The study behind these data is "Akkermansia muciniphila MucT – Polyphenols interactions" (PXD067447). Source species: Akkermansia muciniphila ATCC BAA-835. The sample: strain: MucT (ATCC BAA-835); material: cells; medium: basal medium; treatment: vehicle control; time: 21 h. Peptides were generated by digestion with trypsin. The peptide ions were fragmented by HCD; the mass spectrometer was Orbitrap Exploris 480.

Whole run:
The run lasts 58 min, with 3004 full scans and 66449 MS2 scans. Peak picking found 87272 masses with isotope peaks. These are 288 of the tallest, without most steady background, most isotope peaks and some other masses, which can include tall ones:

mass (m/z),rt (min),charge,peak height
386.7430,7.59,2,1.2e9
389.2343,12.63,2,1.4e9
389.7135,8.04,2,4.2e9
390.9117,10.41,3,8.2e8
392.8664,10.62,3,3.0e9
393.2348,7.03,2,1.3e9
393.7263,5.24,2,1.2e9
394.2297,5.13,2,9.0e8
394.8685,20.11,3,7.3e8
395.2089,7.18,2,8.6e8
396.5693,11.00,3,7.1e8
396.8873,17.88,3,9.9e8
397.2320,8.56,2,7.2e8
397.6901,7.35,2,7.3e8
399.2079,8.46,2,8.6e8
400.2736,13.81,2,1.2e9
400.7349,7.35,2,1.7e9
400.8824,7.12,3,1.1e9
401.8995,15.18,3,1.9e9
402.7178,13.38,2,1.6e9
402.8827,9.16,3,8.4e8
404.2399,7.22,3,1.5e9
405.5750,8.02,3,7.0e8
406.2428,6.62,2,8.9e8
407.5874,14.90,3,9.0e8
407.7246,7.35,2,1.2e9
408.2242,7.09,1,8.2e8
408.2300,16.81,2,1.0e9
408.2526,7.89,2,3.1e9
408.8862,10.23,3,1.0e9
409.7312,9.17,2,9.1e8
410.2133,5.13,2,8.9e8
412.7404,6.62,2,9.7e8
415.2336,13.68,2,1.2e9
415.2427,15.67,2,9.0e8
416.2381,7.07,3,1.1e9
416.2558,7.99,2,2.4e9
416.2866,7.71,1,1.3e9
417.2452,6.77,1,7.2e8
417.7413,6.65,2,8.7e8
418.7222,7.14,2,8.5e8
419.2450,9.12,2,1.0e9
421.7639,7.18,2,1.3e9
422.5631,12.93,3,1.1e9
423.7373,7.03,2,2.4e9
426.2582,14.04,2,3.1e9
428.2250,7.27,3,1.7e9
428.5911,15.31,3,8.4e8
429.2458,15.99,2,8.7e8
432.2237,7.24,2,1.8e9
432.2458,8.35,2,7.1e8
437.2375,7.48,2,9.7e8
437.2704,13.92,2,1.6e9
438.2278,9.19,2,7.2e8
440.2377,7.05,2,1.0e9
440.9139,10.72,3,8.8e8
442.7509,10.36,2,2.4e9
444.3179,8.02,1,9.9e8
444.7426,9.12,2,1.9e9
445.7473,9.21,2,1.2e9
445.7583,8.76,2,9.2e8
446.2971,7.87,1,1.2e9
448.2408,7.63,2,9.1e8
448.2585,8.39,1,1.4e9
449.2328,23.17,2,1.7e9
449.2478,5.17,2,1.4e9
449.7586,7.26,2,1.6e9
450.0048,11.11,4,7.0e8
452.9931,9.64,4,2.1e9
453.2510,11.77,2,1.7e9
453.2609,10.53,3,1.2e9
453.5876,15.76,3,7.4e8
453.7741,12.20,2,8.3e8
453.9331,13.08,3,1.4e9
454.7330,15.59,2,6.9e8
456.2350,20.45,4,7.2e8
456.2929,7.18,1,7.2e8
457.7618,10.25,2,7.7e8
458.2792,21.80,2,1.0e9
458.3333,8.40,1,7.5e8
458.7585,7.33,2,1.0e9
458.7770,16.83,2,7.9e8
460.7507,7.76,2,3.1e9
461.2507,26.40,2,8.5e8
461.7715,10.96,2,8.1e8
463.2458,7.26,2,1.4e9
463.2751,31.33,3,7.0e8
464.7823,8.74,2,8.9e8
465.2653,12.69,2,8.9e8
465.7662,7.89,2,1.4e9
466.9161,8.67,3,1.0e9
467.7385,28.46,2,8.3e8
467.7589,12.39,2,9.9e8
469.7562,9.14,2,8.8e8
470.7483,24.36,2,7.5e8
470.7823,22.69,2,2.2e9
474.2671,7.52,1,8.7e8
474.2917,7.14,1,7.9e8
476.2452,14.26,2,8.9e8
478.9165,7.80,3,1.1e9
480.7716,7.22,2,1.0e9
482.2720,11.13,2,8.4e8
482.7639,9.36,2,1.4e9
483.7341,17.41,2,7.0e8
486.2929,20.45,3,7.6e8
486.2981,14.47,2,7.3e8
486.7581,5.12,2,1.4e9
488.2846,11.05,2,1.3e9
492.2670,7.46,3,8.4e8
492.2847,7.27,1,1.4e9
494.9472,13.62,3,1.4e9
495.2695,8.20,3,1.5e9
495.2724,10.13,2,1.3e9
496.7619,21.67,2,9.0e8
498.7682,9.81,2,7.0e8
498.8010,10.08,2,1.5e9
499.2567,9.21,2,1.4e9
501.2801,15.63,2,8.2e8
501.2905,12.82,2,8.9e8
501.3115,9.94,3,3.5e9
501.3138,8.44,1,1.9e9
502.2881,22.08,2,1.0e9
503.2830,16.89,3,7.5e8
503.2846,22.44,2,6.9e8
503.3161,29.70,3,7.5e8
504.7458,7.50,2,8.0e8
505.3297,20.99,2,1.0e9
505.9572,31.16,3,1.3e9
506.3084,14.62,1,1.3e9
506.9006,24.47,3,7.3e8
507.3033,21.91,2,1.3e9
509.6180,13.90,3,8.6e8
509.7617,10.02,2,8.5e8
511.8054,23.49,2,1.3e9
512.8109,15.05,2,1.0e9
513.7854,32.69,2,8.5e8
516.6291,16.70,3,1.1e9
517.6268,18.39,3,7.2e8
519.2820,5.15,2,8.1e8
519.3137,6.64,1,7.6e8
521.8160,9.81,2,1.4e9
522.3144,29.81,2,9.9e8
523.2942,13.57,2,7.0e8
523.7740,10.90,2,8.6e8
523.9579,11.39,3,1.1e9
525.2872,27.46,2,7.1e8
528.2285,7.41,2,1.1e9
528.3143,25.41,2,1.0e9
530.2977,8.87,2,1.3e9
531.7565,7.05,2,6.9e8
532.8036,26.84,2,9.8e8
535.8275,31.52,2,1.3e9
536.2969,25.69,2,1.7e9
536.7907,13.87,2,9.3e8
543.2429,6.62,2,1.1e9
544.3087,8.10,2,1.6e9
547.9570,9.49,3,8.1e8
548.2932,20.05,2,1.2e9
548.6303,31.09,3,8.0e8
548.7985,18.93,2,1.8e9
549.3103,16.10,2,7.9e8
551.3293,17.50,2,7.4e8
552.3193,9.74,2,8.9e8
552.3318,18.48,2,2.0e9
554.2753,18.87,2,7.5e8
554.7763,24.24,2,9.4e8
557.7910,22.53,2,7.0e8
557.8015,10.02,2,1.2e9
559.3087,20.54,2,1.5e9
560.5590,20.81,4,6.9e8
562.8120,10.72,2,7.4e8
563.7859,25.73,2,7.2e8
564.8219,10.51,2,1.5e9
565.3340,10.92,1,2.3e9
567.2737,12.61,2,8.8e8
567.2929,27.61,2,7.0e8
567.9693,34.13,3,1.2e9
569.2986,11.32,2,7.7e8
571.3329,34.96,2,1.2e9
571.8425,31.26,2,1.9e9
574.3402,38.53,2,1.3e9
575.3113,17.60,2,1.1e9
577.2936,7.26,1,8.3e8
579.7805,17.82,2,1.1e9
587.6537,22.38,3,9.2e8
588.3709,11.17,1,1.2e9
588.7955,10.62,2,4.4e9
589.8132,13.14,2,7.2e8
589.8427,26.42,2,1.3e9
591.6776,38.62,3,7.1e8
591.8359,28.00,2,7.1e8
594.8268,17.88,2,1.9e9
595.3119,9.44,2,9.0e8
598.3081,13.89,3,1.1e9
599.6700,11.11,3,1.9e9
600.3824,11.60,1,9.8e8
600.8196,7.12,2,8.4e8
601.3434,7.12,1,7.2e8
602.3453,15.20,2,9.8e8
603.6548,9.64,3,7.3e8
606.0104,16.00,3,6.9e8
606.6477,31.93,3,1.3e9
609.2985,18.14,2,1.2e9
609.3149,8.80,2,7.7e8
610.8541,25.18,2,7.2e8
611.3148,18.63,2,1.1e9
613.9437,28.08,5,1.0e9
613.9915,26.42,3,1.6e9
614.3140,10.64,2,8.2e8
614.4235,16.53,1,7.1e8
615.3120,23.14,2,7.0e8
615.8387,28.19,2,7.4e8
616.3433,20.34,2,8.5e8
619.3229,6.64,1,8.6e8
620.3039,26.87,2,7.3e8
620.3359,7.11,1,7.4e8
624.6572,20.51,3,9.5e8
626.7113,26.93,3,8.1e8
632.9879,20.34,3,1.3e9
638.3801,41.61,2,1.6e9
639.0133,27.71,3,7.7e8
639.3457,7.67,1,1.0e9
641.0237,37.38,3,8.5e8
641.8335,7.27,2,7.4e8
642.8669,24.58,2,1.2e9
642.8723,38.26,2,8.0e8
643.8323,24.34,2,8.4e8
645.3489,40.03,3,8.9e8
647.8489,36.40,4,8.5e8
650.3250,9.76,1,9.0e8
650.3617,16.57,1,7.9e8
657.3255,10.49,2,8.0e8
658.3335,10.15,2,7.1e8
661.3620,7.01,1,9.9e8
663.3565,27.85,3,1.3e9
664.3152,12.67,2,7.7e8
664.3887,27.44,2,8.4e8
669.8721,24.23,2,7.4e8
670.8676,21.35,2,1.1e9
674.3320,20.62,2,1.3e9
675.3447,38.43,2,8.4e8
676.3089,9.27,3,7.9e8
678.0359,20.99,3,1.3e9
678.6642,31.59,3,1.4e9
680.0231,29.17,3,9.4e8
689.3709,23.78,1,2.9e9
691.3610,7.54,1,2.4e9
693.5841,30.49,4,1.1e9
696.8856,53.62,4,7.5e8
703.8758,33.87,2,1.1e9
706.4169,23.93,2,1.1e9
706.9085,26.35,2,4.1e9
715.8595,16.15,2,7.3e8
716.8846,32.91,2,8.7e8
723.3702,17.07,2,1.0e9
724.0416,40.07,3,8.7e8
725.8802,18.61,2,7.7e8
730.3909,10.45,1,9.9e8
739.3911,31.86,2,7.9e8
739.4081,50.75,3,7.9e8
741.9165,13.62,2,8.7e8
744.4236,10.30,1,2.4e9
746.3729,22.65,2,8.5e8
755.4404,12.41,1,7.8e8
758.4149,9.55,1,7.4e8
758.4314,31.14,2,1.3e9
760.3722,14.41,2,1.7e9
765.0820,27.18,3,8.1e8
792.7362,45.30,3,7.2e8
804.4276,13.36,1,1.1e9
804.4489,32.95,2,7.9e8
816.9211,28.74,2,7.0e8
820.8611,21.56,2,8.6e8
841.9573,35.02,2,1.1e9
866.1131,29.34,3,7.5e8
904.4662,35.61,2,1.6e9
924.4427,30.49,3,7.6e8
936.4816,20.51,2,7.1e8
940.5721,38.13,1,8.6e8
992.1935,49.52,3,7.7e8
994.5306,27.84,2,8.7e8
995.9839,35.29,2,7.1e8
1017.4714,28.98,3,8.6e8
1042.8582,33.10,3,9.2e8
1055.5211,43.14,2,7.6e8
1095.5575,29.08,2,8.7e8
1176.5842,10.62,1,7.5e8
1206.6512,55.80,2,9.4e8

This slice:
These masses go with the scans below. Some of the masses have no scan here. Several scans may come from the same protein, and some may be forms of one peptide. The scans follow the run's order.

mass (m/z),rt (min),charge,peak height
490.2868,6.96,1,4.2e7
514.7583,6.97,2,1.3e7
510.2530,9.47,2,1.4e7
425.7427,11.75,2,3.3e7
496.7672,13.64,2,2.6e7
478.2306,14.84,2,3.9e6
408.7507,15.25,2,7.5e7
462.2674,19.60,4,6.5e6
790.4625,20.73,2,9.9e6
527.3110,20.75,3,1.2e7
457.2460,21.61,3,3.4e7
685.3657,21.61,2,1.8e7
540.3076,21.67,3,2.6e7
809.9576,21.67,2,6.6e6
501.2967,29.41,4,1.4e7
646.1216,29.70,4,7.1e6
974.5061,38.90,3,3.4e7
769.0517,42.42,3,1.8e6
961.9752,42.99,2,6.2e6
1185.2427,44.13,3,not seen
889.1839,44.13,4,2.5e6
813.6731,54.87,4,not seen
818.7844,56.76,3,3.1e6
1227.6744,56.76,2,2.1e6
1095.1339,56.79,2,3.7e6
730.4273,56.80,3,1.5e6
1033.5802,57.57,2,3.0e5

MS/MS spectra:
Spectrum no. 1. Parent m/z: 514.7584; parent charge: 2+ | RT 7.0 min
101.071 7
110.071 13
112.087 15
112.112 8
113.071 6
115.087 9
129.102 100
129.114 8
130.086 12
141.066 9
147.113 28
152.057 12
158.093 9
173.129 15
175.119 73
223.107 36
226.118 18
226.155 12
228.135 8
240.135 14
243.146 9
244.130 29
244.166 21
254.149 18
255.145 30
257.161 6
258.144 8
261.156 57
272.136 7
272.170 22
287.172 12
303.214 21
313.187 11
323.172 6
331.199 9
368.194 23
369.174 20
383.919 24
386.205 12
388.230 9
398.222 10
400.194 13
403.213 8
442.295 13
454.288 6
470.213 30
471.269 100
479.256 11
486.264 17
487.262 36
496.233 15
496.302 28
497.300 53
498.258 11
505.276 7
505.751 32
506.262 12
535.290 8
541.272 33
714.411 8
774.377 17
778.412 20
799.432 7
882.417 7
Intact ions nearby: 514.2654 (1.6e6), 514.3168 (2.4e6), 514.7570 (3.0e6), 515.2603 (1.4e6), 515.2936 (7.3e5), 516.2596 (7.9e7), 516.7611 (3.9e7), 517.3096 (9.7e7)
Candidate sequences:
1. SYDKKMEK: 90%
Source protein: Uncharacterized protein (Amuc_1828, B2UN35)
Fragment annotation: 147.113 -> y1; 535.290 -> y4; 778.412 -> y6; 882.417 -> b7; 129.102 -> y1-H2O; 130.086 -> y1-NH3; 258.144 -> y2-H2O; 223.107 -> a2; 505.751 -> precursor-H2O^2

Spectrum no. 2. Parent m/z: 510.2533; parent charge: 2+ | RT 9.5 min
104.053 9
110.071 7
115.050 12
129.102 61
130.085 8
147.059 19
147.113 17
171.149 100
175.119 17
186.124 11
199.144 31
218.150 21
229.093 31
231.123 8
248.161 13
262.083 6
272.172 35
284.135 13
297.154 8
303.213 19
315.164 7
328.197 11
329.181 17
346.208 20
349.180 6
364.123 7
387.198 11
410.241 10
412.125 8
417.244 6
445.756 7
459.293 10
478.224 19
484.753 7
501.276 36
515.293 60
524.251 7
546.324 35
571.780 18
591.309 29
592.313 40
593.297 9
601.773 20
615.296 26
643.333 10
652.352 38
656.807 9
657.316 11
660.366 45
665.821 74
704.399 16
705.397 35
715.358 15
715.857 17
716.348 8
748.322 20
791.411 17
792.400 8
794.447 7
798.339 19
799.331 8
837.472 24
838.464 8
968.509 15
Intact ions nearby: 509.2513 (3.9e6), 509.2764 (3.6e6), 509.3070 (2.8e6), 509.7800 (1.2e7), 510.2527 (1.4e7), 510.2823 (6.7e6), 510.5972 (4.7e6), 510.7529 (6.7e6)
Candidate sequences:
1. GGNMNSIQAK: 99%
Source protein: Uncharacterized protein (Amuc_1828, B2UN35)
Fragment annotation: 147.113 -> y1; 218.150 -> y2; 346.208 -> y3; 459.293 -> y4; 546.324 -> y5; 660.366 -> y6; 791.411 -> y7; 115.050 -> b2; 229.093 -> b3; 129.102 -> y1-H2O; 130.085 -> y1-NH3; 328.197 -> y3-H2O; 329.181 -> y3-NH3; 387.198 -> y7-H2O^2; 104.053 -> immonium M
Likely also present: EGKLLESSR [z=2] - 175.119 -> y1; 315.164 -> b3; 349.180 -> y3; 478.224 -> y4; 591.309 -> y5; 704.399 -> y6

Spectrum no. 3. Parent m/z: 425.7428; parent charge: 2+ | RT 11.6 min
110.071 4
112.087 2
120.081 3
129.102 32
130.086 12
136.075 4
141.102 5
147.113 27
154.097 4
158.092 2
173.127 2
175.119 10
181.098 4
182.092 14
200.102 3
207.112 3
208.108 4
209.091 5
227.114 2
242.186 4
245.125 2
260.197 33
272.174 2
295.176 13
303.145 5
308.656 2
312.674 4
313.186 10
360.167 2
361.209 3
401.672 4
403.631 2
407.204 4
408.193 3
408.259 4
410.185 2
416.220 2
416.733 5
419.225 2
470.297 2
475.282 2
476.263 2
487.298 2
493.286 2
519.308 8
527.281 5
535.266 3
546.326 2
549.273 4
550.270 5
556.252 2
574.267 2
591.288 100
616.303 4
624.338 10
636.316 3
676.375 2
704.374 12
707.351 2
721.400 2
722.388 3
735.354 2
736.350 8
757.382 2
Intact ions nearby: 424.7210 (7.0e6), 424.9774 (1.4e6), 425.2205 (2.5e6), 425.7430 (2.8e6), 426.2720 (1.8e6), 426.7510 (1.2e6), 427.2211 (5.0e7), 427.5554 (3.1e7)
Candidate sequences:
1. YRGVDLK: 80%
2. another sequence or form: 20%
Source protein: Uncharacterized protein (Amuc_1828, B2UN35), if the peptide is right
Fragment annotation: 147.113 -> y1; 260.197 -> y2; 476.263 -> b4; 591.288 -> b5; 704.374 -> b6; 129.102 -> y1-H2O; 130.086 -> y1-NH3; 242.186 -> y2-H2O; 303.145 -> b2-NH3; 360.167 -> b3-NH3; 574.267 -> b5-NH3; 676.375 -> a6; 416.733 -> precursor-H2O^2; 112.087 -> immonium R-NH3; 136.075 -> immonium Y

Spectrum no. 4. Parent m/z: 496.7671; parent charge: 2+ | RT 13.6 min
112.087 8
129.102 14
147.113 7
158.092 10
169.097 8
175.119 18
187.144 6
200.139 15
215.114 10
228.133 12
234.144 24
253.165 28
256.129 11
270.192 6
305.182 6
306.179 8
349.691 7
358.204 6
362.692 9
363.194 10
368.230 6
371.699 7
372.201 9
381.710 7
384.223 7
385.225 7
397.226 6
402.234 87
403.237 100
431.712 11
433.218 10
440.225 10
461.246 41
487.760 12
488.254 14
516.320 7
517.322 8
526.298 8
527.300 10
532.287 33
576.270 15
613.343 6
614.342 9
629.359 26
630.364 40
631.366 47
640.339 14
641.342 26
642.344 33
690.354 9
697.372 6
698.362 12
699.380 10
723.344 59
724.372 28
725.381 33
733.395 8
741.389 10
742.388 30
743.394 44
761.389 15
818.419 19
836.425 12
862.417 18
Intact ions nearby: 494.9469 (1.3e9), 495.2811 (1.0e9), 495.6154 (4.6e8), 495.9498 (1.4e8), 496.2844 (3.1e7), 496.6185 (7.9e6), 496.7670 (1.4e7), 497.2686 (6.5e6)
Candidate sequences:
1. IRFDASAGR: 99%
Source protein: Uncharacterized protein (Amuc_1828, B2UN35)
Fragment annotation: 175.119 -> y1; 461.246 -> y5; 576.270 -> y6; 723.344 -> y7; 440.225 -> y8^2; 270.192 -> b2; 532.287 -> b4; 690.354 -> b6; 761.389 -> b7; 818.419 -> b8; 158.092 -> y1-NH3; 215.114 -> y2-NH3; 372.201 -> y4-H2O; 862.417 -> y8-NH3; 431.712 -> y8-NH3^2; 253.165 -> b2-NH3; 743.394 -> b7-H2O; 733.395 -> a7; 487.760 -> precursor-H2O^2; 488.254 -> precursor-NH3^2; 112.087 -> immonium R-NH3

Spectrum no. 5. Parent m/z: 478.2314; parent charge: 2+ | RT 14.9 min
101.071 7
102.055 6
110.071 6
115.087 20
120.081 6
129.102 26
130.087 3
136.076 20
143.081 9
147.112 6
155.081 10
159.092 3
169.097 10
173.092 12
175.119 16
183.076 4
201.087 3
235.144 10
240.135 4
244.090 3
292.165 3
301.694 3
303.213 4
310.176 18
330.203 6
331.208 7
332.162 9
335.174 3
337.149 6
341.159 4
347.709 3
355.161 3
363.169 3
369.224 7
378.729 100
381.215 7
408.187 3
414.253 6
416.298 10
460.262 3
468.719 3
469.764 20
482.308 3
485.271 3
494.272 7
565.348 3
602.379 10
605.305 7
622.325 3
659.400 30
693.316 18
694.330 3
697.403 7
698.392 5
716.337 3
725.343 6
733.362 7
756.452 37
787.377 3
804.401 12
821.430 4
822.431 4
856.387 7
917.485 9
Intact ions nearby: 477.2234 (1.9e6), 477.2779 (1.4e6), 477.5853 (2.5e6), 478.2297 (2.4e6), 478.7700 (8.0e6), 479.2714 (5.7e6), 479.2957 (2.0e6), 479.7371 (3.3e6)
Candidate sequences:
1. VYGSVDMGK: 90%
Source protein: Uncharacterized protein (Amuc_1828, B2UN35)
Fragment annotation: 147.112 -> y1; 335.174 -> y3; 693.316 -> y7; 856.387 -> y8; 129.102 -> y1-H2O; 130.087 -> y1-NH3; 235.144 -> a2; 292.165 -> a3; 136.076 -> immonium Y
Likely also present: EAPGWIKR [z=2] - 175.119 -> y1; 201.087 -> b2; 303.213 -> y2; 355.161 -> b4; 416.298 -> y3; 602.379 -> y4; 659.400 -> y5; 756.452 -> y6

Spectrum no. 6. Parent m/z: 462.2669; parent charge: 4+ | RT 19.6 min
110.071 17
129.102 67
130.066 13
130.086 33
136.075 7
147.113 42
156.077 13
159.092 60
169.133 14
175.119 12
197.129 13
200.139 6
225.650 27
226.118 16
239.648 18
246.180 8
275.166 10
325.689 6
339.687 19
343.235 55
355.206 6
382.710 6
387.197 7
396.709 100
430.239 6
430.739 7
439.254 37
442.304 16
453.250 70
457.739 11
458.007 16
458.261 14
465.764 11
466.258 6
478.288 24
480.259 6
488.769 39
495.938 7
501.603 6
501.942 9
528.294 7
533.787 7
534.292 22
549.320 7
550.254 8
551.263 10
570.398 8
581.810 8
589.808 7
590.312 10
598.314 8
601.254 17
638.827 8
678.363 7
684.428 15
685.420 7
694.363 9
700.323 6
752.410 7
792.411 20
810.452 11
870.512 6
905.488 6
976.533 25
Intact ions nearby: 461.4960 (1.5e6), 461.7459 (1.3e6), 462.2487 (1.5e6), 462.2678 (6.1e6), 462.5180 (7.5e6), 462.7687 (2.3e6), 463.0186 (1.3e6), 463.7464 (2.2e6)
Candidate sequences:
1. ARIHAENLAWNKVPVK: 99%
Source protein: Uncharacterized protein (Amuc_1828, B2UN35)
Fragment annotation: 147.113 -> y1; 246.180 -> y2; 343.235 -> y3; 442.304 -> y4; 570.398 -> y5; 870.512 -> y7; 478.288 -> b4; 239.648 -> b4^2; 549.320 -> b5; 275.166 -> b5^2; 678.363 -> b6; 339.687 -> b6^2; 792.411 -> b7; 396.709 -> b7^2; 905.488 -> b8; 453.250 -> b8^2; 976.533 -> b9; 488.769 -> b9^2; 581.810 -> b10^2; 638.827 -> b11^2; 752.410 -> b13^2; 501.942 -> b13^3; 534.292 -> b14^3; 129.102 -> y1-H2O; 130.086 -> y1-NH3; 480.259 -> b9-NH3^2; 694.363 -> b12-NH3^2; 458.007 -> precursor-NH3^4; 169.133 -> internal VP-CO; 197.129 -> internal VP; 528.294 -> internal WNKV; 110.071 -> immonium H; 159.092 -> immonium W; 458.261 -> precursor-NH3^4 13C

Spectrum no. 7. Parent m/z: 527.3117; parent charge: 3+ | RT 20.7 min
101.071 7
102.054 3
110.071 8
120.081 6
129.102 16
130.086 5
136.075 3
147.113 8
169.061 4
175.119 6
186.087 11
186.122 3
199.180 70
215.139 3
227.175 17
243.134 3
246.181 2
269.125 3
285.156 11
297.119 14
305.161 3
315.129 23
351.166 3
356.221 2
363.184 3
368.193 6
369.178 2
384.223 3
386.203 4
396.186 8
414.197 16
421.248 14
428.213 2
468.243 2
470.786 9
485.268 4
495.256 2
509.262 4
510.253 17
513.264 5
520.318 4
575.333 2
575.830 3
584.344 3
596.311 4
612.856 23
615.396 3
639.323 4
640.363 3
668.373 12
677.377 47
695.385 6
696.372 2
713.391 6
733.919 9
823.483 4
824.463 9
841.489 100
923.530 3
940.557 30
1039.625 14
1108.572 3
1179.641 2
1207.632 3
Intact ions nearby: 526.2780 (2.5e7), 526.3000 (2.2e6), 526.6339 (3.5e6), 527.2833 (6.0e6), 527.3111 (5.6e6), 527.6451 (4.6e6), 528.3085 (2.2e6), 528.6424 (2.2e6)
Candidate sequences:
1. LIEGQVVPERVNVK: 99%
Source protein: Uncharacterized protein (Amuc_1828, B2UN35)
Fragment annotation: 147.113 -> y1; 246.181 -> y2; 615.396 -> y5; 841.489 -> y7; 421.248 -> y7^2; 940.557 -> y8; 470.786 -> y8^2; 1039.625 -> y9; 520.318 -> y9^2; 584.344 -> y10^2; 612.856 -> y11^2; 677.377 -> y12^2; 733.919 -> y13^2; 227.175 -> b2; 356.221 -> b3; 640.363 -> b6; 129.102 -> y1-H2O; 130.086 -> y1-NH3; 823.483 -> y7-H2O; 824.463 -> y7-NH3; 923.530 -> y8-NH3; 575.830 -> y10-NH3^2; 668.373 -> y12-H2O^2; 199.180 -> a2; 186.087 -> internal GQ; 215.139 -> internal IE-CO; 243.134 -> internal IE; 285.156 -> internal GQV; 297.119 -> internal EGQ-H2O; 315.129 -> internal EGQ; 384.223 -> internal GQVV; 414.197 -> internal EGQV; 428.213 -> internal IEGQ; 596.311 -> internal PERVN; 695.385 -> internal PERVNV; 101.071 -> immonium Q; 102.054 -> immonium E

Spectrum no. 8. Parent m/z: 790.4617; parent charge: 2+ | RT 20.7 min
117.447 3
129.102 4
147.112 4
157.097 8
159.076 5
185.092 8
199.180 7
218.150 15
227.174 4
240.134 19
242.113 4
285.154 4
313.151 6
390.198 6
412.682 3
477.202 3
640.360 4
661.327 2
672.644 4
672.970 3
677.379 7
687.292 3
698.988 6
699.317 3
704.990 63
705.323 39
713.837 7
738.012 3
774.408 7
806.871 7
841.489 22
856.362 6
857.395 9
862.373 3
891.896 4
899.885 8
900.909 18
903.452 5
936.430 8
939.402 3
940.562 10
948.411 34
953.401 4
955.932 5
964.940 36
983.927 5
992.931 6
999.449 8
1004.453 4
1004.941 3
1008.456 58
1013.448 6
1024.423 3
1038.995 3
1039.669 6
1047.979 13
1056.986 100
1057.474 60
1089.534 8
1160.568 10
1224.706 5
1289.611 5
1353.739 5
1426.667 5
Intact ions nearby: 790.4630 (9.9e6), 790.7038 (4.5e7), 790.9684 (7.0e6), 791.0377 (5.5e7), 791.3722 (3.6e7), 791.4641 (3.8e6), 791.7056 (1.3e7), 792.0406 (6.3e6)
The same neutral mass as scan 7, in a different charge state and at about the same time. Recurring here: that scan's b2, b6, y1, y7, y8 and y12^2.
Candidate sequences:
1. LIEGQVVPERVNVK: 90%
Source protein: Uncharacterized protein (Amuc_1828, B2UN35)
Fragment annotation: 147.112 -> y1; 841.489 -> y7; 940.562 -> y8; 1224.706 -> y11; 1353.739 -> y12; 677.379 -> y12^2; 227.174 -> b2; 640.360 -> b6; 129.102 -> y1-H2O; 199.180 -> a2
Likely also present: ASVPSGASTGEHEAWELRDGDAK [z=3] - 159.076 -> b2; 218.150 -> y2; 390.198 -> y4; 661.327 -> y6; 774.408 -> y7; 903.452 -> y8; 1089.534 -> y9; 1160.568 -> y10; 1289.611 -> y11; 1426.667 -> y12

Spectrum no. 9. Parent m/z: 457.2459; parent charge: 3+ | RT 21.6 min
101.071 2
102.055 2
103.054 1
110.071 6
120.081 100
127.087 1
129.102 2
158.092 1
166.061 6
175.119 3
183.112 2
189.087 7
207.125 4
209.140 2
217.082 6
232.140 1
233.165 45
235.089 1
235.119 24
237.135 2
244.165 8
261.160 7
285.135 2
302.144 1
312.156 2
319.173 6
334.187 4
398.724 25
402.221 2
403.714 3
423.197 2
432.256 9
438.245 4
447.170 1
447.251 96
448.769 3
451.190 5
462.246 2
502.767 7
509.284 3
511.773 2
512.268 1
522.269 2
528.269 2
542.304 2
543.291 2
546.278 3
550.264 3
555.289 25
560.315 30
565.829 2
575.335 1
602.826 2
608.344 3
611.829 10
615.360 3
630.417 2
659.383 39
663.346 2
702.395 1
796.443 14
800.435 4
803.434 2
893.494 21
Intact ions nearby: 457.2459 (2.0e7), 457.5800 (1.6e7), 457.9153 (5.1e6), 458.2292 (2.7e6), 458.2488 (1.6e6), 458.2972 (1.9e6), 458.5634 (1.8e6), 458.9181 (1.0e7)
Candidate sequences:
1. FLSEPHVQISGR: 50%
2. FLSEPHVQLSGR: 50%
I/L variants: identical fragment masses.
Source protein: Uncharacterized protein (Amuc_1828, B2UN35)
Fragment annotation (top candidate): 175.119 -> y1; 232.140 -> y2; 319.173 -> y3; 432.256 -> y4; 560.315 -> y5; 659.383 -> y6; 796.443 -> y7; 398.724 -> y7^2; 893.494 -> y8; 447.251 -> y8^2; 511.773 -> y9^2; 555.289 -> y10^2; 611.829 -> y11^2; 261.160 -> b2; 158.092 -> y1-NH3; 302.144 -> y3-NH3; 542.304 -> y5-H2O; 543.291 -> y5-NH3; 438.245 -> y8-H2O^2; 502.767 -> y9-H2O^2; 546.278 -> y10-H2O^2; 602.826 -> y11-H2O^2; 233.165 -> a2; 189.087 -> internal SE-CO; 207.125 -> internal PH-CO; 209.140 -> internal HV-CO; 217.082 -> internal SE; 235.119 -> internal PH; 237.135 -> internal HV; 334.187 -> internal PHV; 451.190 -> internal SEPH; 462.246 -> internal PHVQ; 101.071 -> immonium Q; 102.055 -> immonium E; 110.071 -> immonium H; 120.081 -> immonium F

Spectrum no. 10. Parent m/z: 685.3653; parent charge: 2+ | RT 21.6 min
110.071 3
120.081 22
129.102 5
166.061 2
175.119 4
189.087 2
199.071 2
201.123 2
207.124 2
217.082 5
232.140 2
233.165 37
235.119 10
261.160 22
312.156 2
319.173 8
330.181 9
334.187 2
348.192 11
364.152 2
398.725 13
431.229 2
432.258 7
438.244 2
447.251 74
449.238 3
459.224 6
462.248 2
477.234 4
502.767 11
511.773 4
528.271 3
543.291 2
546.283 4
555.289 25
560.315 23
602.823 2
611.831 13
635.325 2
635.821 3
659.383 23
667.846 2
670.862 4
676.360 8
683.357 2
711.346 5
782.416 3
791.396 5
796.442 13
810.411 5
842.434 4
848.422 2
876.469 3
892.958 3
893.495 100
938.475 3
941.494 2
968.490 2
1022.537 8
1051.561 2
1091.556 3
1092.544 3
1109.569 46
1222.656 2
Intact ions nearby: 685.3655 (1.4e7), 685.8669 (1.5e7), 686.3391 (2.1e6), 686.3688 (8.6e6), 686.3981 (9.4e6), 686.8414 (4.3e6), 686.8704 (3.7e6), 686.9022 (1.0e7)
Candidate sequences:
1. FLSEPHVQISGR: 50%
2. FLSEPHVQLSGR: 50%
I/L variants: identical fragment masses.
Source protein: Uncharacterized protein (Amuc_1828, B2UN35)
Fragment annotation (top candidate): 175.119 -> y1; 232.140 -> y2; 319.173 -> y3; 432.258 -> y4; 560.315 -> y5; 659.383 -> y6; 796.442 -> y7; 398.725 -> y7^2; 893.495 -> y8; 447.251 -> y8^2; 1022.537 -> y9; 511.773 -> y9^2; 1109.569 -> y10; 555.289 -> y10^2; 1222.656 -> y11; 611.831 -> y11^2; 261.160 -> b2; 348.192 -> b3; 477.234 -> b4; 711.346 -> b6; 810.411 -> b7; 938.475 -> b8; 1051.561 -> b9; 543.291 -> y5-NH3; 876.469 -> y8-NH3; 438.244 -> y8-H2O^2; 502.767 -> y9-H2O^2; 1091.556 -> y10-H2O; 1092.544 -> y10-NH3; 546.283 -> y10-H2O^2; 602.823 -> y11-H2O^2; 330.181 -> b3-H2O; 459.224 -> b4-H2O; 233.165 -> a2; 449.238 -> a4; 782.416 -> a7; 676.360 -> precursor-H2O^2; 189.087 -> internal SE-CO; 199.071 -> internal SE-H2O; 201.123 -> internal LS; 207.124 -> internal PH-CO; 217.082 -> internal SE; 235.119 -> internal PH; 334.187 -> internal PHV; 462.248 -> internal PHVQ; 110.071 -> immonium H; 120.081 -> immonium F

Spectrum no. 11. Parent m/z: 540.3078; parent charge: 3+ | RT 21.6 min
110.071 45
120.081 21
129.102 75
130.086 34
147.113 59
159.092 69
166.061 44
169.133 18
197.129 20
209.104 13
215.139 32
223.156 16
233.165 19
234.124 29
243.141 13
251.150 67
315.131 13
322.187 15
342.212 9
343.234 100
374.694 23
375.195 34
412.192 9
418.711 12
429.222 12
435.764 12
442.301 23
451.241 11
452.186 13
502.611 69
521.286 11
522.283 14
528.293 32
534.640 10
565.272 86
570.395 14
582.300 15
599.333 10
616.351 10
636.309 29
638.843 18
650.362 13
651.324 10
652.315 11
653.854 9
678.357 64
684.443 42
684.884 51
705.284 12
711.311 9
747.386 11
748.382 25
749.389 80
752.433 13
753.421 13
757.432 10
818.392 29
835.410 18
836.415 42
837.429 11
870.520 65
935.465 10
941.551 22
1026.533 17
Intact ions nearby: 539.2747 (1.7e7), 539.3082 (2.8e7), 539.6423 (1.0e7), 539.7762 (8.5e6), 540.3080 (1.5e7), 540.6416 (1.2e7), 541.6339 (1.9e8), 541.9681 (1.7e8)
Compared with scan 6, the neutral mass is about 227.14 Da lighter. Recurring here: scan 6's y1, y3, y4, y5 and y7. Shifted by that mass: that scan's b4 to 251.150 (b2 here), b5 to 322.187 (b3 here), b7 to 565.272 (b5 here), b8 to 678.357 (b6 here), b9 to 749.389 (b7 here).
Candidate sequences:
1. IHAENLAWNKVPVK: 99%
Source protein: Uncharacterized protein (Amuc_1828, B2UN35)
Fragment annotation: 147.113 -> y1; 343.234 -> y3; 442.301 -> y4; 570.395 -> y5; 684.443 -> y6; 870.520 -> y7; 435.764 -> y7^2; 941.551 -> y8; 684.884 -> y12^2; 753.421 -> y13^2; 502.611 -> y13^3; 251.150 -> b2; 322.187 -> b3; 565.272 -> b5; 678.357 -> b6; 749.389 -> b7; 935.465 -> b8; 638.843 -> b11^2; 129.102 -> y1-H2O; 130.086 -> y1-NH3; 223.156 -> a2; 650.362 -> a6; 169.133 -> internal VP-CO; 197.129 -> internal VP; 209.104 -> internal HA; 315.131 -> internal AEN; 342.212 -> internal NKV; 429.222 -> internal WNK; 452.186 -> internal HAEN; 528.293 -> internal WNKV; 110.071 -> immonium H; 159.092 -> immonium W

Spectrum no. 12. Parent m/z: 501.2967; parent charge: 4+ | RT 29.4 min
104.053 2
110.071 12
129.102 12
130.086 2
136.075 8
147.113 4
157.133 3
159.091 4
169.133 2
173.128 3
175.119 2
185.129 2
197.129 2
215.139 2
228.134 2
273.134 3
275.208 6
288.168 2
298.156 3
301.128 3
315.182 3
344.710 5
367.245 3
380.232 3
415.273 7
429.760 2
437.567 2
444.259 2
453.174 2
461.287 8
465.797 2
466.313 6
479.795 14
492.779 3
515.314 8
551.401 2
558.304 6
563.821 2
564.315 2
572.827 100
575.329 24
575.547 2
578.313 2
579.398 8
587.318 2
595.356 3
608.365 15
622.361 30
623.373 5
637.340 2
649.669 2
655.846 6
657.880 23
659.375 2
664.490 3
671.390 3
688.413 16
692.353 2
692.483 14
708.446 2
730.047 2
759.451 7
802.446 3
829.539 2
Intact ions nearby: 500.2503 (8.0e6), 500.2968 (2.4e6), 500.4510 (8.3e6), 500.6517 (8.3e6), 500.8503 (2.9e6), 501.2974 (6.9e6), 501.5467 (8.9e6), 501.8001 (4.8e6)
Candidate sequences:
1. RPIVLLHEADVALNWKK: 99%
Source protein: Uncharacterized protein (Amuc_1828, B2UN35)
Fragment annotation: 147.113 -> y1; 275.208 -> y2; 461.287 -> y3; 575.329 -> y4; 288.168 -> y4^2; 688.413 -> y5; 344.710 -> y5^2; 759.451 -> y6; 380.232 -> y6^2; 429.760 -> y7^2; 587.318 -> y10^2; 655.846 -> y11^2; 437.567 -> y11^3; 367.245 -> b3; 466.313 -> b4; 579.398 -> b5; 692.483 -> b6; 829.539 -> b7; 415.273 -> b7^2; 479.795 -> b8^2; 515.314 -> b9^2; 572.827 -> b10^2; 622.361 -> b11^2; 657.880 -> b12^2; 129.102 -> y1-H2O; 130.086 -> y1-NH3; 444.259 -> y3-NH3; 558.304 -> y4-NH3; 671.390 -> y5-NH3; 578.313 -> y10-H2O^2; 175.119 -> b3-H2O^2; 563.821 -> b10-H2O^2; 564.315 -> b10-NH3^2; 551.401 -> a5; 664.490 -> a6; 157.133 -> internal AL-CO; 185.129 -> internal AL; 228.134 -> internal LN; 273.134 -> internal NW-CO; 301.128 -> internal NW; 315.182 -> internal WK; 453.174 -> internal HEAD; 110.071 -> immonium H; 159.091 -> immonium W

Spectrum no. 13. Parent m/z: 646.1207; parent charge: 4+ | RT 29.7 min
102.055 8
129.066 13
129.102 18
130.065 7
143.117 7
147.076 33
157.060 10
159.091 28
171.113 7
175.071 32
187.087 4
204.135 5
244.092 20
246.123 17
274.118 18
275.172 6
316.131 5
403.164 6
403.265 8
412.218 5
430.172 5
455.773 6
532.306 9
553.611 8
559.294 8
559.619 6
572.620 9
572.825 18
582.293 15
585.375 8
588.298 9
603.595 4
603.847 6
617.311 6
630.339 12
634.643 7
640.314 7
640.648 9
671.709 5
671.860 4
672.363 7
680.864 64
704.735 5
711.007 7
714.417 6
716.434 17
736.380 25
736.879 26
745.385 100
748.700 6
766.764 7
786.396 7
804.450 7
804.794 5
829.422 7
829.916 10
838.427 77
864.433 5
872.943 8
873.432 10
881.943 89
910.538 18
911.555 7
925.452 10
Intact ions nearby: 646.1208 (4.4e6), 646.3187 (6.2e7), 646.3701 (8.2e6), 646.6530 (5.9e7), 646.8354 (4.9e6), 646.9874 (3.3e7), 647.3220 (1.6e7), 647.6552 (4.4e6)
Candidate sequences:
1. AVLWVHGRLDIPEGKPVEPTLVR: 90%
Source protein: Uncharacterized protein (Amuc_1828, B2UN35)
Fragment annotation: 585.375 -> y5; 714.417 -> y6; 910.538 -> y8; 455.773 -> y8^2; 671.709 -> y18^3; 704.735 -> y19^3; 766.764 -> y20^3; 804.450 -> y21^3; 603.595 -> y21^4; 171.113 -> b2; 603.847 -> y11-H2O^2; 143.117 -> a2; 102.055 -> immonium E; 159.091 -> immonium W

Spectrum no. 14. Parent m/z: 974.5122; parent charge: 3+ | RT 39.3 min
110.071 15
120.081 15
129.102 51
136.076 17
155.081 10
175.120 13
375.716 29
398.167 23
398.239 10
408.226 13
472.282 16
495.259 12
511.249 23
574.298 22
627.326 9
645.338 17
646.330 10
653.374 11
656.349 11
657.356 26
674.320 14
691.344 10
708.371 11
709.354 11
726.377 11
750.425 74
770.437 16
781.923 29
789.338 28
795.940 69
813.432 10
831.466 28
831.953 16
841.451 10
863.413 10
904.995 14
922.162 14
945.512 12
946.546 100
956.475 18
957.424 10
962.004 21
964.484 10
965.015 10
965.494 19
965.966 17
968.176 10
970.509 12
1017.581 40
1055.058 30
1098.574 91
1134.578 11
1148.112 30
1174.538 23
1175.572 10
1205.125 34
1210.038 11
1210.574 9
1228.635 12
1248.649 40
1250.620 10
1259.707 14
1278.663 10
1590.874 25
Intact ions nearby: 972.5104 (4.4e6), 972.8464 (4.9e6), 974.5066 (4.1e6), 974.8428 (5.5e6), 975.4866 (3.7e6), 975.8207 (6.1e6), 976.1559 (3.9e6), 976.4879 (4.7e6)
Candidate sequences:
1. GTGPLSNVSWNFAPFSGGKAPVPPAAAPAR: 99%
Source protein: Uncharacterized protein (Amuc_1828, B2UN35)
Fragment annotation: 175.120 -> y1; 653.374 -> y7; 750.425 -> y8; 375.716 -> y8^2; 946.546 -> y10; 1017.581 -> y11; 1259.707 -> y14; 1590.874 -> y17; 795.940 -> y17^2; 831.466 -> y18^2; 904.995 -> y19^2; 962.004 -> y20^2; 1055.058 -> y21^2; 1098.574 -> y22^2; 1148.112 -> y23^2; 1205.125 -> y24^2; 1248.649 -> y25^2; 726.377 -> b8; 408.226 -> b5-H2O; 495.259 -> b6-H2O; 708.371 -> b8-H2O; 709.354 -> b8-NH3; 155.081 -> internal GP; 574.298 -> internal PFSGGK; 120.081 -> immonium F

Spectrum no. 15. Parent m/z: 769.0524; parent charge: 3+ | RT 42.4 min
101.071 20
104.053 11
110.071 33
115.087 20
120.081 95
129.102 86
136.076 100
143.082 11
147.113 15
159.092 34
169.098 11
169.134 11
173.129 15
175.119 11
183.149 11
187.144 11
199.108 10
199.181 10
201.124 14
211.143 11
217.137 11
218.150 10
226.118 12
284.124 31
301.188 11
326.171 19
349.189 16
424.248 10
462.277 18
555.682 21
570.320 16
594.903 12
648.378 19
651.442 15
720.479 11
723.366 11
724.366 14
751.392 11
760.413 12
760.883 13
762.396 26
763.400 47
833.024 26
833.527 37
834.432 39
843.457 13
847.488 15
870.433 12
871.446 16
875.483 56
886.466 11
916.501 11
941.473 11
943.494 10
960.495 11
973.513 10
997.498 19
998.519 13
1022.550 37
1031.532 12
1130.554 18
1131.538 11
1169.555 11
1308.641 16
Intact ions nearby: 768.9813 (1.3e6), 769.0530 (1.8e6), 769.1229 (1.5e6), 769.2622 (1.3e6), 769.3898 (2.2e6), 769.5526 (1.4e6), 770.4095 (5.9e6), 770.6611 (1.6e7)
Candidate sequences:
1. IMVRDFLFNGDYADSVIMAK: 99%
Source protein: Uncharacterized protein (Amuc_1828, B2UN35)
Fragment annotation: 147.113 -> y1; 218.150 -> y2; 349.189 -> y3; 462.277 -> y4; 648.378 -> y6; 763.400 -> y7; 834.432 -> y8; 997.498 -> y9; 1169.555 -> y11; 762.396 -> b6; 875.483 -> b7; 1022.550 -> b8; 1308.641 -> b11; 129.102 -> y1-H2O; 201.124 -> y2-NH3; 217.137 -> a2; 847.488 -> a7; 104.053 -> immonium M; 120.081 -> immonium F; 136.076 -> immonium Y

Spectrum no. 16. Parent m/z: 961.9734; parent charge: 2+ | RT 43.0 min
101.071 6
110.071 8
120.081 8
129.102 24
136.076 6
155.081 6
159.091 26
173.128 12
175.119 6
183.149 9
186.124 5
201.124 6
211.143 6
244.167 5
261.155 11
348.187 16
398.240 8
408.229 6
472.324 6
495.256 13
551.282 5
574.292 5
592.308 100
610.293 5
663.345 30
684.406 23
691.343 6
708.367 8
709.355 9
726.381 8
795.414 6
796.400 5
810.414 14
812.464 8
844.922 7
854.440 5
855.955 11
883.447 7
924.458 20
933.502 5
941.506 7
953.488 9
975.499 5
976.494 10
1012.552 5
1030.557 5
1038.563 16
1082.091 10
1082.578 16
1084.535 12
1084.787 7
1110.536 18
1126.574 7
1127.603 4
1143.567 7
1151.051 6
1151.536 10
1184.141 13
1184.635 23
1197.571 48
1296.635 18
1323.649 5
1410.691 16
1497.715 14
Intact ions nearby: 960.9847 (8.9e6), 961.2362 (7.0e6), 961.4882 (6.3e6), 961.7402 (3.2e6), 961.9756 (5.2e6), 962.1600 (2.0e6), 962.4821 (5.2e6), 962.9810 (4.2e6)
Candidate sequences:
1. GTGPLSNVSWNFAPFSGGK: 99%
Source protein: Uncharacterized protein (Amuc_1828, B2UN35)
Fragment annotation: 261.155 -> y3; 348.187 -> y4; 495.256 -> y5; 592.308 -> y6; 663.345 -> y7; 810.414 -> y8; 924.458 -> y9; 1110.536 -> y10; 1197.571 -> y11; 1296.635 -> y12; 1410.691 -> y13; 1497.715 -> y14; 726.381 -> b8; 129.102 -> y1-H2O; 186.124 -> y2-H2O; 574.292 -> y6-H2O; 708.367 -> b8-H2O; 709.355 -> b8-NH3; 155.081 -> internal GP; 173.128 -> internal LS-CO; 183.149 -> internal PL-CO; 201.124 -> internal LS; 211.143 -> internal PL; 120.081 -> immonium F; 159.091 -> immonium W

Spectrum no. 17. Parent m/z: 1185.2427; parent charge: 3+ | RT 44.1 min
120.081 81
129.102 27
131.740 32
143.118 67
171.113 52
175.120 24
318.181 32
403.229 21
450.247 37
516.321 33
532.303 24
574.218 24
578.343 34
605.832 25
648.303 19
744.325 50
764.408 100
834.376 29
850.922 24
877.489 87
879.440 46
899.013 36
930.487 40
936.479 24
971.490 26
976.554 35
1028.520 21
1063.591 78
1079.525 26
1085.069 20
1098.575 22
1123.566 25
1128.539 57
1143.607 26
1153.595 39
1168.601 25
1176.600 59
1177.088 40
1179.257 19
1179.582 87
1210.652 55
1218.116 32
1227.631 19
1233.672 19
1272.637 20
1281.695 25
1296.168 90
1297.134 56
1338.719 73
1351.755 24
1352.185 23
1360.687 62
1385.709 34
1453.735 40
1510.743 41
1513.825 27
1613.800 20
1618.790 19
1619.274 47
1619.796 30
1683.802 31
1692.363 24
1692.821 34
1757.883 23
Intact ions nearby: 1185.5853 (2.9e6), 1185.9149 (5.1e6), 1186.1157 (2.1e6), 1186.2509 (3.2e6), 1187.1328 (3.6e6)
Candidate sequences:
1. AVFSENWEGVEHLNALGSGSMGAFSVLGEKFQR: 99%
Source protein: Uncharacterized protein (Amuc_1828, B2UN35)
Fragment annotation: 175.120 -> y1; 450.247 -> y3; 578.343 -> y4; 764.408 -> y6; 877.489 -> y7; 976.554 -> y8; 1063.591 -> y9; 532.303 -> y9^2; 1210.652 -> y10; 605.832 -> y10^2; 1281.695 -> y11; 1338.719 -> y12; 1613.800 -> y15; 850.922 -> y16^2; 1757.883 -> y17; 879.440 -> y17^2; 971.490 -> y19^2; 1028.520 -> y20^2; 1085.069 -> y21^2; 1153.595 -> y22^2; 1218.116 -> y23^2; 1296.168 -> y25^2; 1360.687 -> y26^2; 1453.735 -> y27^2; 1510.743 -> y28^2; 1618.790 -> y30^2; 1079.525 -> y30^3; 1128.539 -> y31^3; 171.113 -> b2; 318.181 -> b3; 648.303 -> b6; 834.376 -> b7; 1683.802 -> b15; 1352.185 -> y26-NH3^2; 143.118 -> a2; 1179.257 -> precursor-H2O^3; 1179.582 -> precursor-NH3^3; 120.081 -> immonium F

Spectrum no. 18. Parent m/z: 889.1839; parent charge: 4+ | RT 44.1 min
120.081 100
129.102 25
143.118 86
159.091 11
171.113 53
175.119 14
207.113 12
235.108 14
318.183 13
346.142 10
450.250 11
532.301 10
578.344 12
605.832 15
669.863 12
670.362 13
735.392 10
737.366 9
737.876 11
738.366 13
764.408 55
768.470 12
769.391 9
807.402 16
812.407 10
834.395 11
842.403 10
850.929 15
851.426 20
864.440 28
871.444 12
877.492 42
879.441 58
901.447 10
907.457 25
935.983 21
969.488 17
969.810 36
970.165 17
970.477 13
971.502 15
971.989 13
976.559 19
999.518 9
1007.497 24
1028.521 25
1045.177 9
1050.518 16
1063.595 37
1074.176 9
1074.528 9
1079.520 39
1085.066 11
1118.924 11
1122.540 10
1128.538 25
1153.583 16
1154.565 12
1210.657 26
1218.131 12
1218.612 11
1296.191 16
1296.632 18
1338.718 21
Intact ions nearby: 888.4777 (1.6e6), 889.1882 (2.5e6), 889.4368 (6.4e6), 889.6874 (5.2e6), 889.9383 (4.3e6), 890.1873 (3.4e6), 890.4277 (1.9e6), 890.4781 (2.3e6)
The same neutral mass as scan 17, in a different charge state and at about the same time. Recurring here: that scan's y17^2, y19^2, y20^2, y21^2, y22^2, y23^2, y30^3 and y31^3.
Candidate sequences:
1. AVFSENWEGVEHLNALGSGSMGAFSVLGEKFQR: 99%
Source protein: Uncharacterized protein (Amuc_1828, B2UN35)
Fragment annotation: 175.119 -> y1; 450.250 -> y3; 578.344 -> y4; 764.408 -> y6; 877.492 -> y7; 976.559 -> y8; 1063.595 -> y9; 532.301 -> y9^2; 1210.657 -> y10; 605.832 -> y10^2; 1338.718 -> y12; 669.863 -> y12^2; 735.392 -> y13^2; 807.402 -> y15^2; 850.929 -> y16^2; 879.441 -> y17^2; 935.983 -> y18^2; 971.502 -> y19^2; 1028.521 -> y20^2; 1085.066 -> y21^2; 1153.583 -> y22^2; 769.391 -> y22^3; 1218.131 -> y23^2; 812.407 -> y23^3; 864.440 -> y25^3; 907.457 -> y26^3; 969.488 -> y27^3; 1007.497 -> y28^3; 1050.518 -> y29^3; 1079.520 -> y30^3; 1128.538 -> y31^3; 171.113 -> b2; 318.183 -> b3; 842.403 -> b15^2; 143.118 -> a2; 207.113 -> internal FS-CO; 235.108 -> internal FS; 120.081 -> immonium F; 159.091 -> immonium W; 670.362 -> y12^2 13C; 851.426 -> y16^2 13C

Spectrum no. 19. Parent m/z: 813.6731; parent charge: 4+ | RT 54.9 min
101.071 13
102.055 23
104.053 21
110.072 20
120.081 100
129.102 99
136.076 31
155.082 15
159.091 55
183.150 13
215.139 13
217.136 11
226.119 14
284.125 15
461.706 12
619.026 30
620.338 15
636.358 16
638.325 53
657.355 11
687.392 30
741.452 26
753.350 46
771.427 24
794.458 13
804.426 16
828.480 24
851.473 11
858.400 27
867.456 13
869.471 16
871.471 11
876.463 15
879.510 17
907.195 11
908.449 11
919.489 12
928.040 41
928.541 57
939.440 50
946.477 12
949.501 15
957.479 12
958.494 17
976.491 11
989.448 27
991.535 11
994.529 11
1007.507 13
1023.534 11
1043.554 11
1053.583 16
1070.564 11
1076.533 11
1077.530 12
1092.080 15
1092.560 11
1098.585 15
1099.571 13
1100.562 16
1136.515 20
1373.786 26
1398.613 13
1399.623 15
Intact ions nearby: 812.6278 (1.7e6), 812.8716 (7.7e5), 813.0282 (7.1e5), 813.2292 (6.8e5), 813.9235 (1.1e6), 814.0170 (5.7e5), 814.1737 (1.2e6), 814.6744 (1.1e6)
Candidate sequences:
1. TKGEVLISPQWVVVDKMMGTIWDGTFTGR: 90%
Source protein: Uncharacterized protein (Amuc_1828, B2UN35)
Fragment annotation: 638.325 -> y6; 753.350 -> y7; 939.440 -> y8; 858.400 -> y15^2; 957.479 -> y17^2; 741.452 -> b7; 828.480 -> b8; 1053.583 -> b10; 620.338 -> b11^2; 1100.562 -> b20^2; 1007.507 -> b27^3; 461.706 -> y8-NH3^2; 1136.515 -> y10-NH3; 1092.080 -> b20-NH3^2; 101.071 -> immonium Q; 102.055 -> immonium E; 104.053 -> immonium M; 120.081 -> immonium F; 159.091 -> immonium W

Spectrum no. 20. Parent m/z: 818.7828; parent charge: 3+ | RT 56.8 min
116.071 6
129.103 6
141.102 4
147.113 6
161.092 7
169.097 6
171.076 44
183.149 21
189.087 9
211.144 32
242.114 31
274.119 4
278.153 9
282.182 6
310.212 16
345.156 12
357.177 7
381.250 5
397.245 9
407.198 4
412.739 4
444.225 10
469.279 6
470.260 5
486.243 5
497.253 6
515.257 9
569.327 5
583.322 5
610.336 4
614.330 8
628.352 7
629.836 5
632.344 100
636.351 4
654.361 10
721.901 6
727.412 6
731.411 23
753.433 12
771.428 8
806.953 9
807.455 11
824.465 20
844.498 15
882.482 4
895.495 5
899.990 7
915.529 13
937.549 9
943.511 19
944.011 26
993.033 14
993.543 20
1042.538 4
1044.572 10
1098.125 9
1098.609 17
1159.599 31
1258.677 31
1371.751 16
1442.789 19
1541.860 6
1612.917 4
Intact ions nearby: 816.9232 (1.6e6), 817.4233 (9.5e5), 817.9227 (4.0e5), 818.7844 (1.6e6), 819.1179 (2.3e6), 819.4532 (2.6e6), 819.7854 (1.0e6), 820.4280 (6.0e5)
Candidate sequences:
1. STAPLVSWAVAIVDEALVPKEMK: 99%
Source protein: Uncharacterized protein (Amuc_1828, B2UN35)
Fragment annotation: 147.113 -> y1; 278.153 -> y2; 407.198 -> y3; 632.344 -> y5; 731.411 -> y6; 844.498 -> y7; 915.529 -> y8; 1044.572 -> y9; 1159.599 -> y10; 1258.677 -> y11; 629.836 -> y11^2; 1371.751 -> y12; 1442.789 -> y13; 721.901 -> y13^2; 1541.860 -> y14; 771.428 -> y14^2; 1612.917 -> y15; 806.953 -> y15^2; 899.990 -> y16^2; 943.511 -> y17^2; 993.033 -> y18^2; 1098.125 -> y20^2; 189.087 -> b2; 357.177 -> b4; 470.260 -> b5; 569.327 -> b6; 129.103 -> y1-H2O; 614.330 -> y5-H2O; 171.076 -> b2-H2O; 242.114 -> b3-H2O; 161.092 -> a2; 141.102 -> internal AP-CO; 169.097 -> internal AP; 183.149 -> internal PL-CO; 211.144 -> internal PL; 274.119 -> internal SW; 282.182 -> internal APL; 310.212 -> internal PLV; 345.156 -> internal SWA; 381.250 -> internal APLV; 397.245 -> internal PLVS; 444.225 -> internal VSWA; 583.322 -> internal PLVSW; 654.361 -> internal PLVSWA; 807.455 -> y15^2 13C; 944.011 -> y17^2 13C; 993.543 -> y18^2 13C

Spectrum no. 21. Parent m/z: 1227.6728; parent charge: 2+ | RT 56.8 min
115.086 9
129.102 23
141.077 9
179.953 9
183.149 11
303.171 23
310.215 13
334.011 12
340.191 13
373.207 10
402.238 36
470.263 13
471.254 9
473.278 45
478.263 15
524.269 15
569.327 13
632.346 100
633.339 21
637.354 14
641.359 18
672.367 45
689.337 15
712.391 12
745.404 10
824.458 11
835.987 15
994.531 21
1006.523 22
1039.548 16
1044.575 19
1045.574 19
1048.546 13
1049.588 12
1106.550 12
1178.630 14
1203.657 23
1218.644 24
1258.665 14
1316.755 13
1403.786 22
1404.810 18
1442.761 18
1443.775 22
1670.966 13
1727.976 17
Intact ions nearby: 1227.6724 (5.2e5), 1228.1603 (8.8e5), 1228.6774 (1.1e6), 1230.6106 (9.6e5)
Same neutral mass as scan 20, in a different charge state and at about the same time. Shared peaks include scan 20's b5, b6, y5, y9 and y11.
Candidate sequences:
1. STAPLVSWAVAIVDEALVPKEMK: 90%
Source protein: Uncharacterized protein (Amuc_1828, B2UN35)
Fragment annotation: 632.346 -> y5; 1044.575 -> y9; 1258.665 -> y11; 1049.588 -> y19^2; 470.263 -> b5; 569.327 -> b6; 129.102 -> y1-H2O; 994.531 -> b10-H2O; 1218.644 -> precursor-H2O^2; 310.215 -> internal PLV; 1045.574 -> y9 13C

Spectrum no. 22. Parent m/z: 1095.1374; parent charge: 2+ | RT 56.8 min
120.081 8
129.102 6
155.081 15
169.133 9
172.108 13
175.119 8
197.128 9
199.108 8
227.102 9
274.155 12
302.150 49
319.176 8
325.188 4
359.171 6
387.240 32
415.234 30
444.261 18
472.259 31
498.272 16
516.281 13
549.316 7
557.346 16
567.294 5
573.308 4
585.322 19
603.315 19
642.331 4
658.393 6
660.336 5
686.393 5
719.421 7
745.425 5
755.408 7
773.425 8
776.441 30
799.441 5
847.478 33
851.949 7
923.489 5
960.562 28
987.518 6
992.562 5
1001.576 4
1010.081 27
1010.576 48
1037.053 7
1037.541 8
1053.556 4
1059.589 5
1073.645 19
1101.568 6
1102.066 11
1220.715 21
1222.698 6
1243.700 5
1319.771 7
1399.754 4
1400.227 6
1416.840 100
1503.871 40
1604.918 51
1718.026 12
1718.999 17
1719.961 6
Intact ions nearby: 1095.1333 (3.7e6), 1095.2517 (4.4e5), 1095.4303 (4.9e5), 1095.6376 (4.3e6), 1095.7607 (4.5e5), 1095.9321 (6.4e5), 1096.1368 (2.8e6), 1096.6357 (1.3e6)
Candidate sequences:
1. GLPGFITSPVFLLAGGLFQVR: 90%
Source protein: Uncharacterized protein (Amuc_1828, B2UN35)
Fragment annotation: 175.119 -> y1; 549.316 -> y4; 719.421 -> y6; 776.441 -> y7; 847.478 -> y8; 960.562 -> y9; 1073.645 -> y10; 1220.715 -> y11; 1319.771 -> y12; 1416.840 -> y13; 1503.871 -> y14; 1604.918 -> y15; 1718.026 -> y16; 1010.081 -> y19^2; 325.188 -> b4; 472.259 -> b5; 686.393 -> b7; 773.425 -> b8; 1001.576 -> y19-NH3^2; 755.408 -> b8-H2O; 444.261 -> a5; 658.393 -> a7; 745.425 -> a8; 155.081 -> internal PG; 169.133 -> internal PV-CO; 197.128 -> internal PV; 302.150 -> internal PGF; 415.234 -> internal LPGF; 516.281 -> internal PGFIT; 603.315 -> internal PGFITS; 120.081 -> immonium F; 1010.576 -> y19^2 13C

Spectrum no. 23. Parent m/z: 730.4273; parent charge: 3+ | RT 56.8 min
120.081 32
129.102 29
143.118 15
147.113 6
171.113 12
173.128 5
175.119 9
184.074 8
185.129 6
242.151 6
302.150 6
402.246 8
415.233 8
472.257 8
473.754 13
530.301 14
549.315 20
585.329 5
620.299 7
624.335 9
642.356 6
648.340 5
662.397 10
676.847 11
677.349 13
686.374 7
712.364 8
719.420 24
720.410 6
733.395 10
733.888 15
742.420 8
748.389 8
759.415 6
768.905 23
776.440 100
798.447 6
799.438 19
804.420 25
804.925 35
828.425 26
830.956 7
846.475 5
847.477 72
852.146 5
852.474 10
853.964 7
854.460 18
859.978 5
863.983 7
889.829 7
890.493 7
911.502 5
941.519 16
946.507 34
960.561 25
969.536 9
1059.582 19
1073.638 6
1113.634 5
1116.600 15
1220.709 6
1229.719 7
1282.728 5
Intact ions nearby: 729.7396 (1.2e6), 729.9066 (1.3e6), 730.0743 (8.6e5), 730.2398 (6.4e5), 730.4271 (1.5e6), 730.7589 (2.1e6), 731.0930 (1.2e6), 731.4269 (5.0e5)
Same neutral mass as scan 22, at another charge and at about the same time. Recurring here: that scan's y1, y4, y6, y7, y8, y9, y10 and y11.
Candidate sequences:
1. GLPGFITSPVFLLAGGLFQVR: 90%
Source protein: Uncharacterized protein (Amuc_1828, B2UN35)
Fragment annotation: 175.119 -> y1; 402.246 -> y3; 549.315 -> y4; 662.397 -> y5; 719.420 -> y6; 776.440 -> y7; 847.477 -> y8; 960.561 -> y9; 1073.638 -> y10; 1220.709 -> y11; 171.113 -> b2; 472.257 -> b5; 585.329 -> b6; 969.536 -> b10; 1116.600 -> b11; 759.415 -> y7-NH3; 852.474 -> b9-H2O; 143.118 -> a2; 185.129 -> internal LA; 242.151 -> internal LAG; 302.150 -> internal PGF; 415.233 -> internal LPGF; 120.081 -> immonium F

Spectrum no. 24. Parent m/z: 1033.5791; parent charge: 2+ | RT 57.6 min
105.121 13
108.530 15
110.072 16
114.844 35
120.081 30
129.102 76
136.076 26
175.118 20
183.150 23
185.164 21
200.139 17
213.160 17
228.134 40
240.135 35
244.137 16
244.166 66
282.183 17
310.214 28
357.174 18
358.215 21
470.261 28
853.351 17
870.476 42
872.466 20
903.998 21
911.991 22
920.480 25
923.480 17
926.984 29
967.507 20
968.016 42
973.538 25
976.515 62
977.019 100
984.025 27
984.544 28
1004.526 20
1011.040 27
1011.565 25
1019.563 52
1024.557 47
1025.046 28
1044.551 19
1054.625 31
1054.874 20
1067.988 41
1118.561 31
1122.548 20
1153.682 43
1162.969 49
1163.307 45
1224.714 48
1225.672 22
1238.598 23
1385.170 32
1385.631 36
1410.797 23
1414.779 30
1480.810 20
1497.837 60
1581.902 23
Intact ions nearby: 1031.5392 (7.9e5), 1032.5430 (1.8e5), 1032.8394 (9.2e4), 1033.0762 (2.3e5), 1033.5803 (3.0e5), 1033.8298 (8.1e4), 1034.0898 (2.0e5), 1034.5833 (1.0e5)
Compared with scan 20, this peptide measures about 388.18 Da lighter. Recurring here: scan 20's b4 and b5. Shifted by that mass: that scan's y5 to 244.166 (y2 here), y11 to 870.476 (y8 here), y13 to 1054.625 (y10 here), y14 to 1153.682 (y11 here), y15 to 1224.714 (y12 here).
Candidate sequences:
1. STAPLVSWAVAIVDEALVPK: 90%
Source protein: Uncharacterized protein (Amuc_1828, B2UN35)
Fragment annotation: 244.166 -> y2; 870.476 -> y8; 1054.625 -> y10; 1153.682 -> y11; 1224.714 -> y12; 1410.797 -> y13; 1497.837 -> y14; 357.174 -> b4; 470.261 -> b5; 129.102 -> y1-H2O; 1480.810 -> y14-NH3; 1024.557 -> precursor-H2O^2; 282.183 -> internal APL; 310.214 -> internal PLV

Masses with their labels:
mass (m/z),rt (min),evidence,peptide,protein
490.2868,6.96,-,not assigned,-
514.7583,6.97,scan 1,SYDKKMEK,Uncharacterized protein (B2UN35)
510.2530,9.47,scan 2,GGNMNSIQAK,Uncharacterized protein (B2UN35)
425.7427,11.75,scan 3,YRGVDLK (uncertain),"Uncharacterized protein (B2UN35), if the peptide is right"
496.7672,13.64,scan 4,IRFDASAGR,Uncharacterized protein (B2UN35)
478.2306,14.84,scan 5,VYGSVDMGK,Uncharacterized protein (B2UN35)
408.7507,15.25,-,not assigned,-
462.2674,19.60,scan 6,ARIHAENLAWNKVPVK,Uncharacterized protein (B2UN35)
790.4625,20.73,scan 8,LIEGQVVPERVNVK,Uncharacterized protein (B2UN35)
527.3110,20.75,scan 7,LIEGQVVPERVNVK,Uncharacterized protein (B2UN35)
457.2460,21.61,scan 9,FLSEPHVQISGR (I or L uncertain),Uncharacterized protein (B2UN35)
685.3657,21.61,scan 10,FLSEPHVQISGR (I or L uncertain),Uncharacterized protein (B2UN35)
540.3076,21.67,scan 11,IHAENLAWNKVPVK,Uncharacterized protein (B2UN35)
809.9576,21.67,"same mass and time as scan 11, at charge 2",IHAENLAWNKVPVK,Uncharacterized protein (B2UN35)
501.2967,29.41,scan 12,RPIVLLHEADVALNWKK,Uncharacterized protein (B2UN35)
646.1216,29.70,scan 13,AVLWVHGRLDIPEGKPVEPTLVR,Uncharacterized protein (B2UN35)
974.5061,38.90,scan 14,GTGPLSNVSWNFAPFSGGKAPVPPAAAPAR,Uncharacterized protein (B2UN35)
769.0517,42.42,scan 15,IMVRDFLFNGDYADSVIMAK,Uncharacterized protein (B2UN35)
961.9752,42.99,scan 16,GTGPLSNVSWNFAPFSGGK,Uncharacterized protein (B2UN35)
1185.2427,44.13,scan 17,AVFSENWEGVEHLNALGSGSMGAFSVLGEKFQR,Uncharacterized protein (B2UN35)
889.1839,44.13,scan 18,AVFSENWEGVEHLNALGSGSMGAFSVLGEKFQR,Uncharacterized protein (B2UN35)
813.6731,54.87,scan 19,TKGEVLISPQWVVVDKMMGTIWDGTFTGR,Uncharacterized protein (B2UN35)
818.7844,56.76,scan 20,STAPLVSWAVAIVDEALVPKEMK,Uncharacterized protein (B2UN35)
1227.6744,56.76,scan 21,STAPLVSWAVAIVDEALVPKEMK,Uncharacterized protein (B2UN35)
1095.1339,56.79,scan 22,GLPGFITSPVFLLAGGLFQVR,Uncharacterized protein (B2UN35)
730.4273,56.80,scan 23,GLPGFITSPVFLLAGGLFQVR,Uncharacterized protein (B2UN35)
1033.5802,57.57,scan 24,STAPLVSWAVAIVDEALVPK,Uncharacterized protein (B2UN35)

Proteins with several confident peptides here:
- Scans 1, 2, 4, 5, 6, 7, 8, 9, 10, 11, 12, 13, 14, 15, 16, 17, 18, 19, 20, 21, 22, 23 and 24: 18 peptides of Uncharacterized protein (Amuc_1828, B2UN35). These scans cover residues 83-113, 239-258, 290-357, 435-443, 542-580, 804-812, 827-855, 883-890, 903-912 and 1001-1051 of its 1053 residues. Scan 3 may belong here too.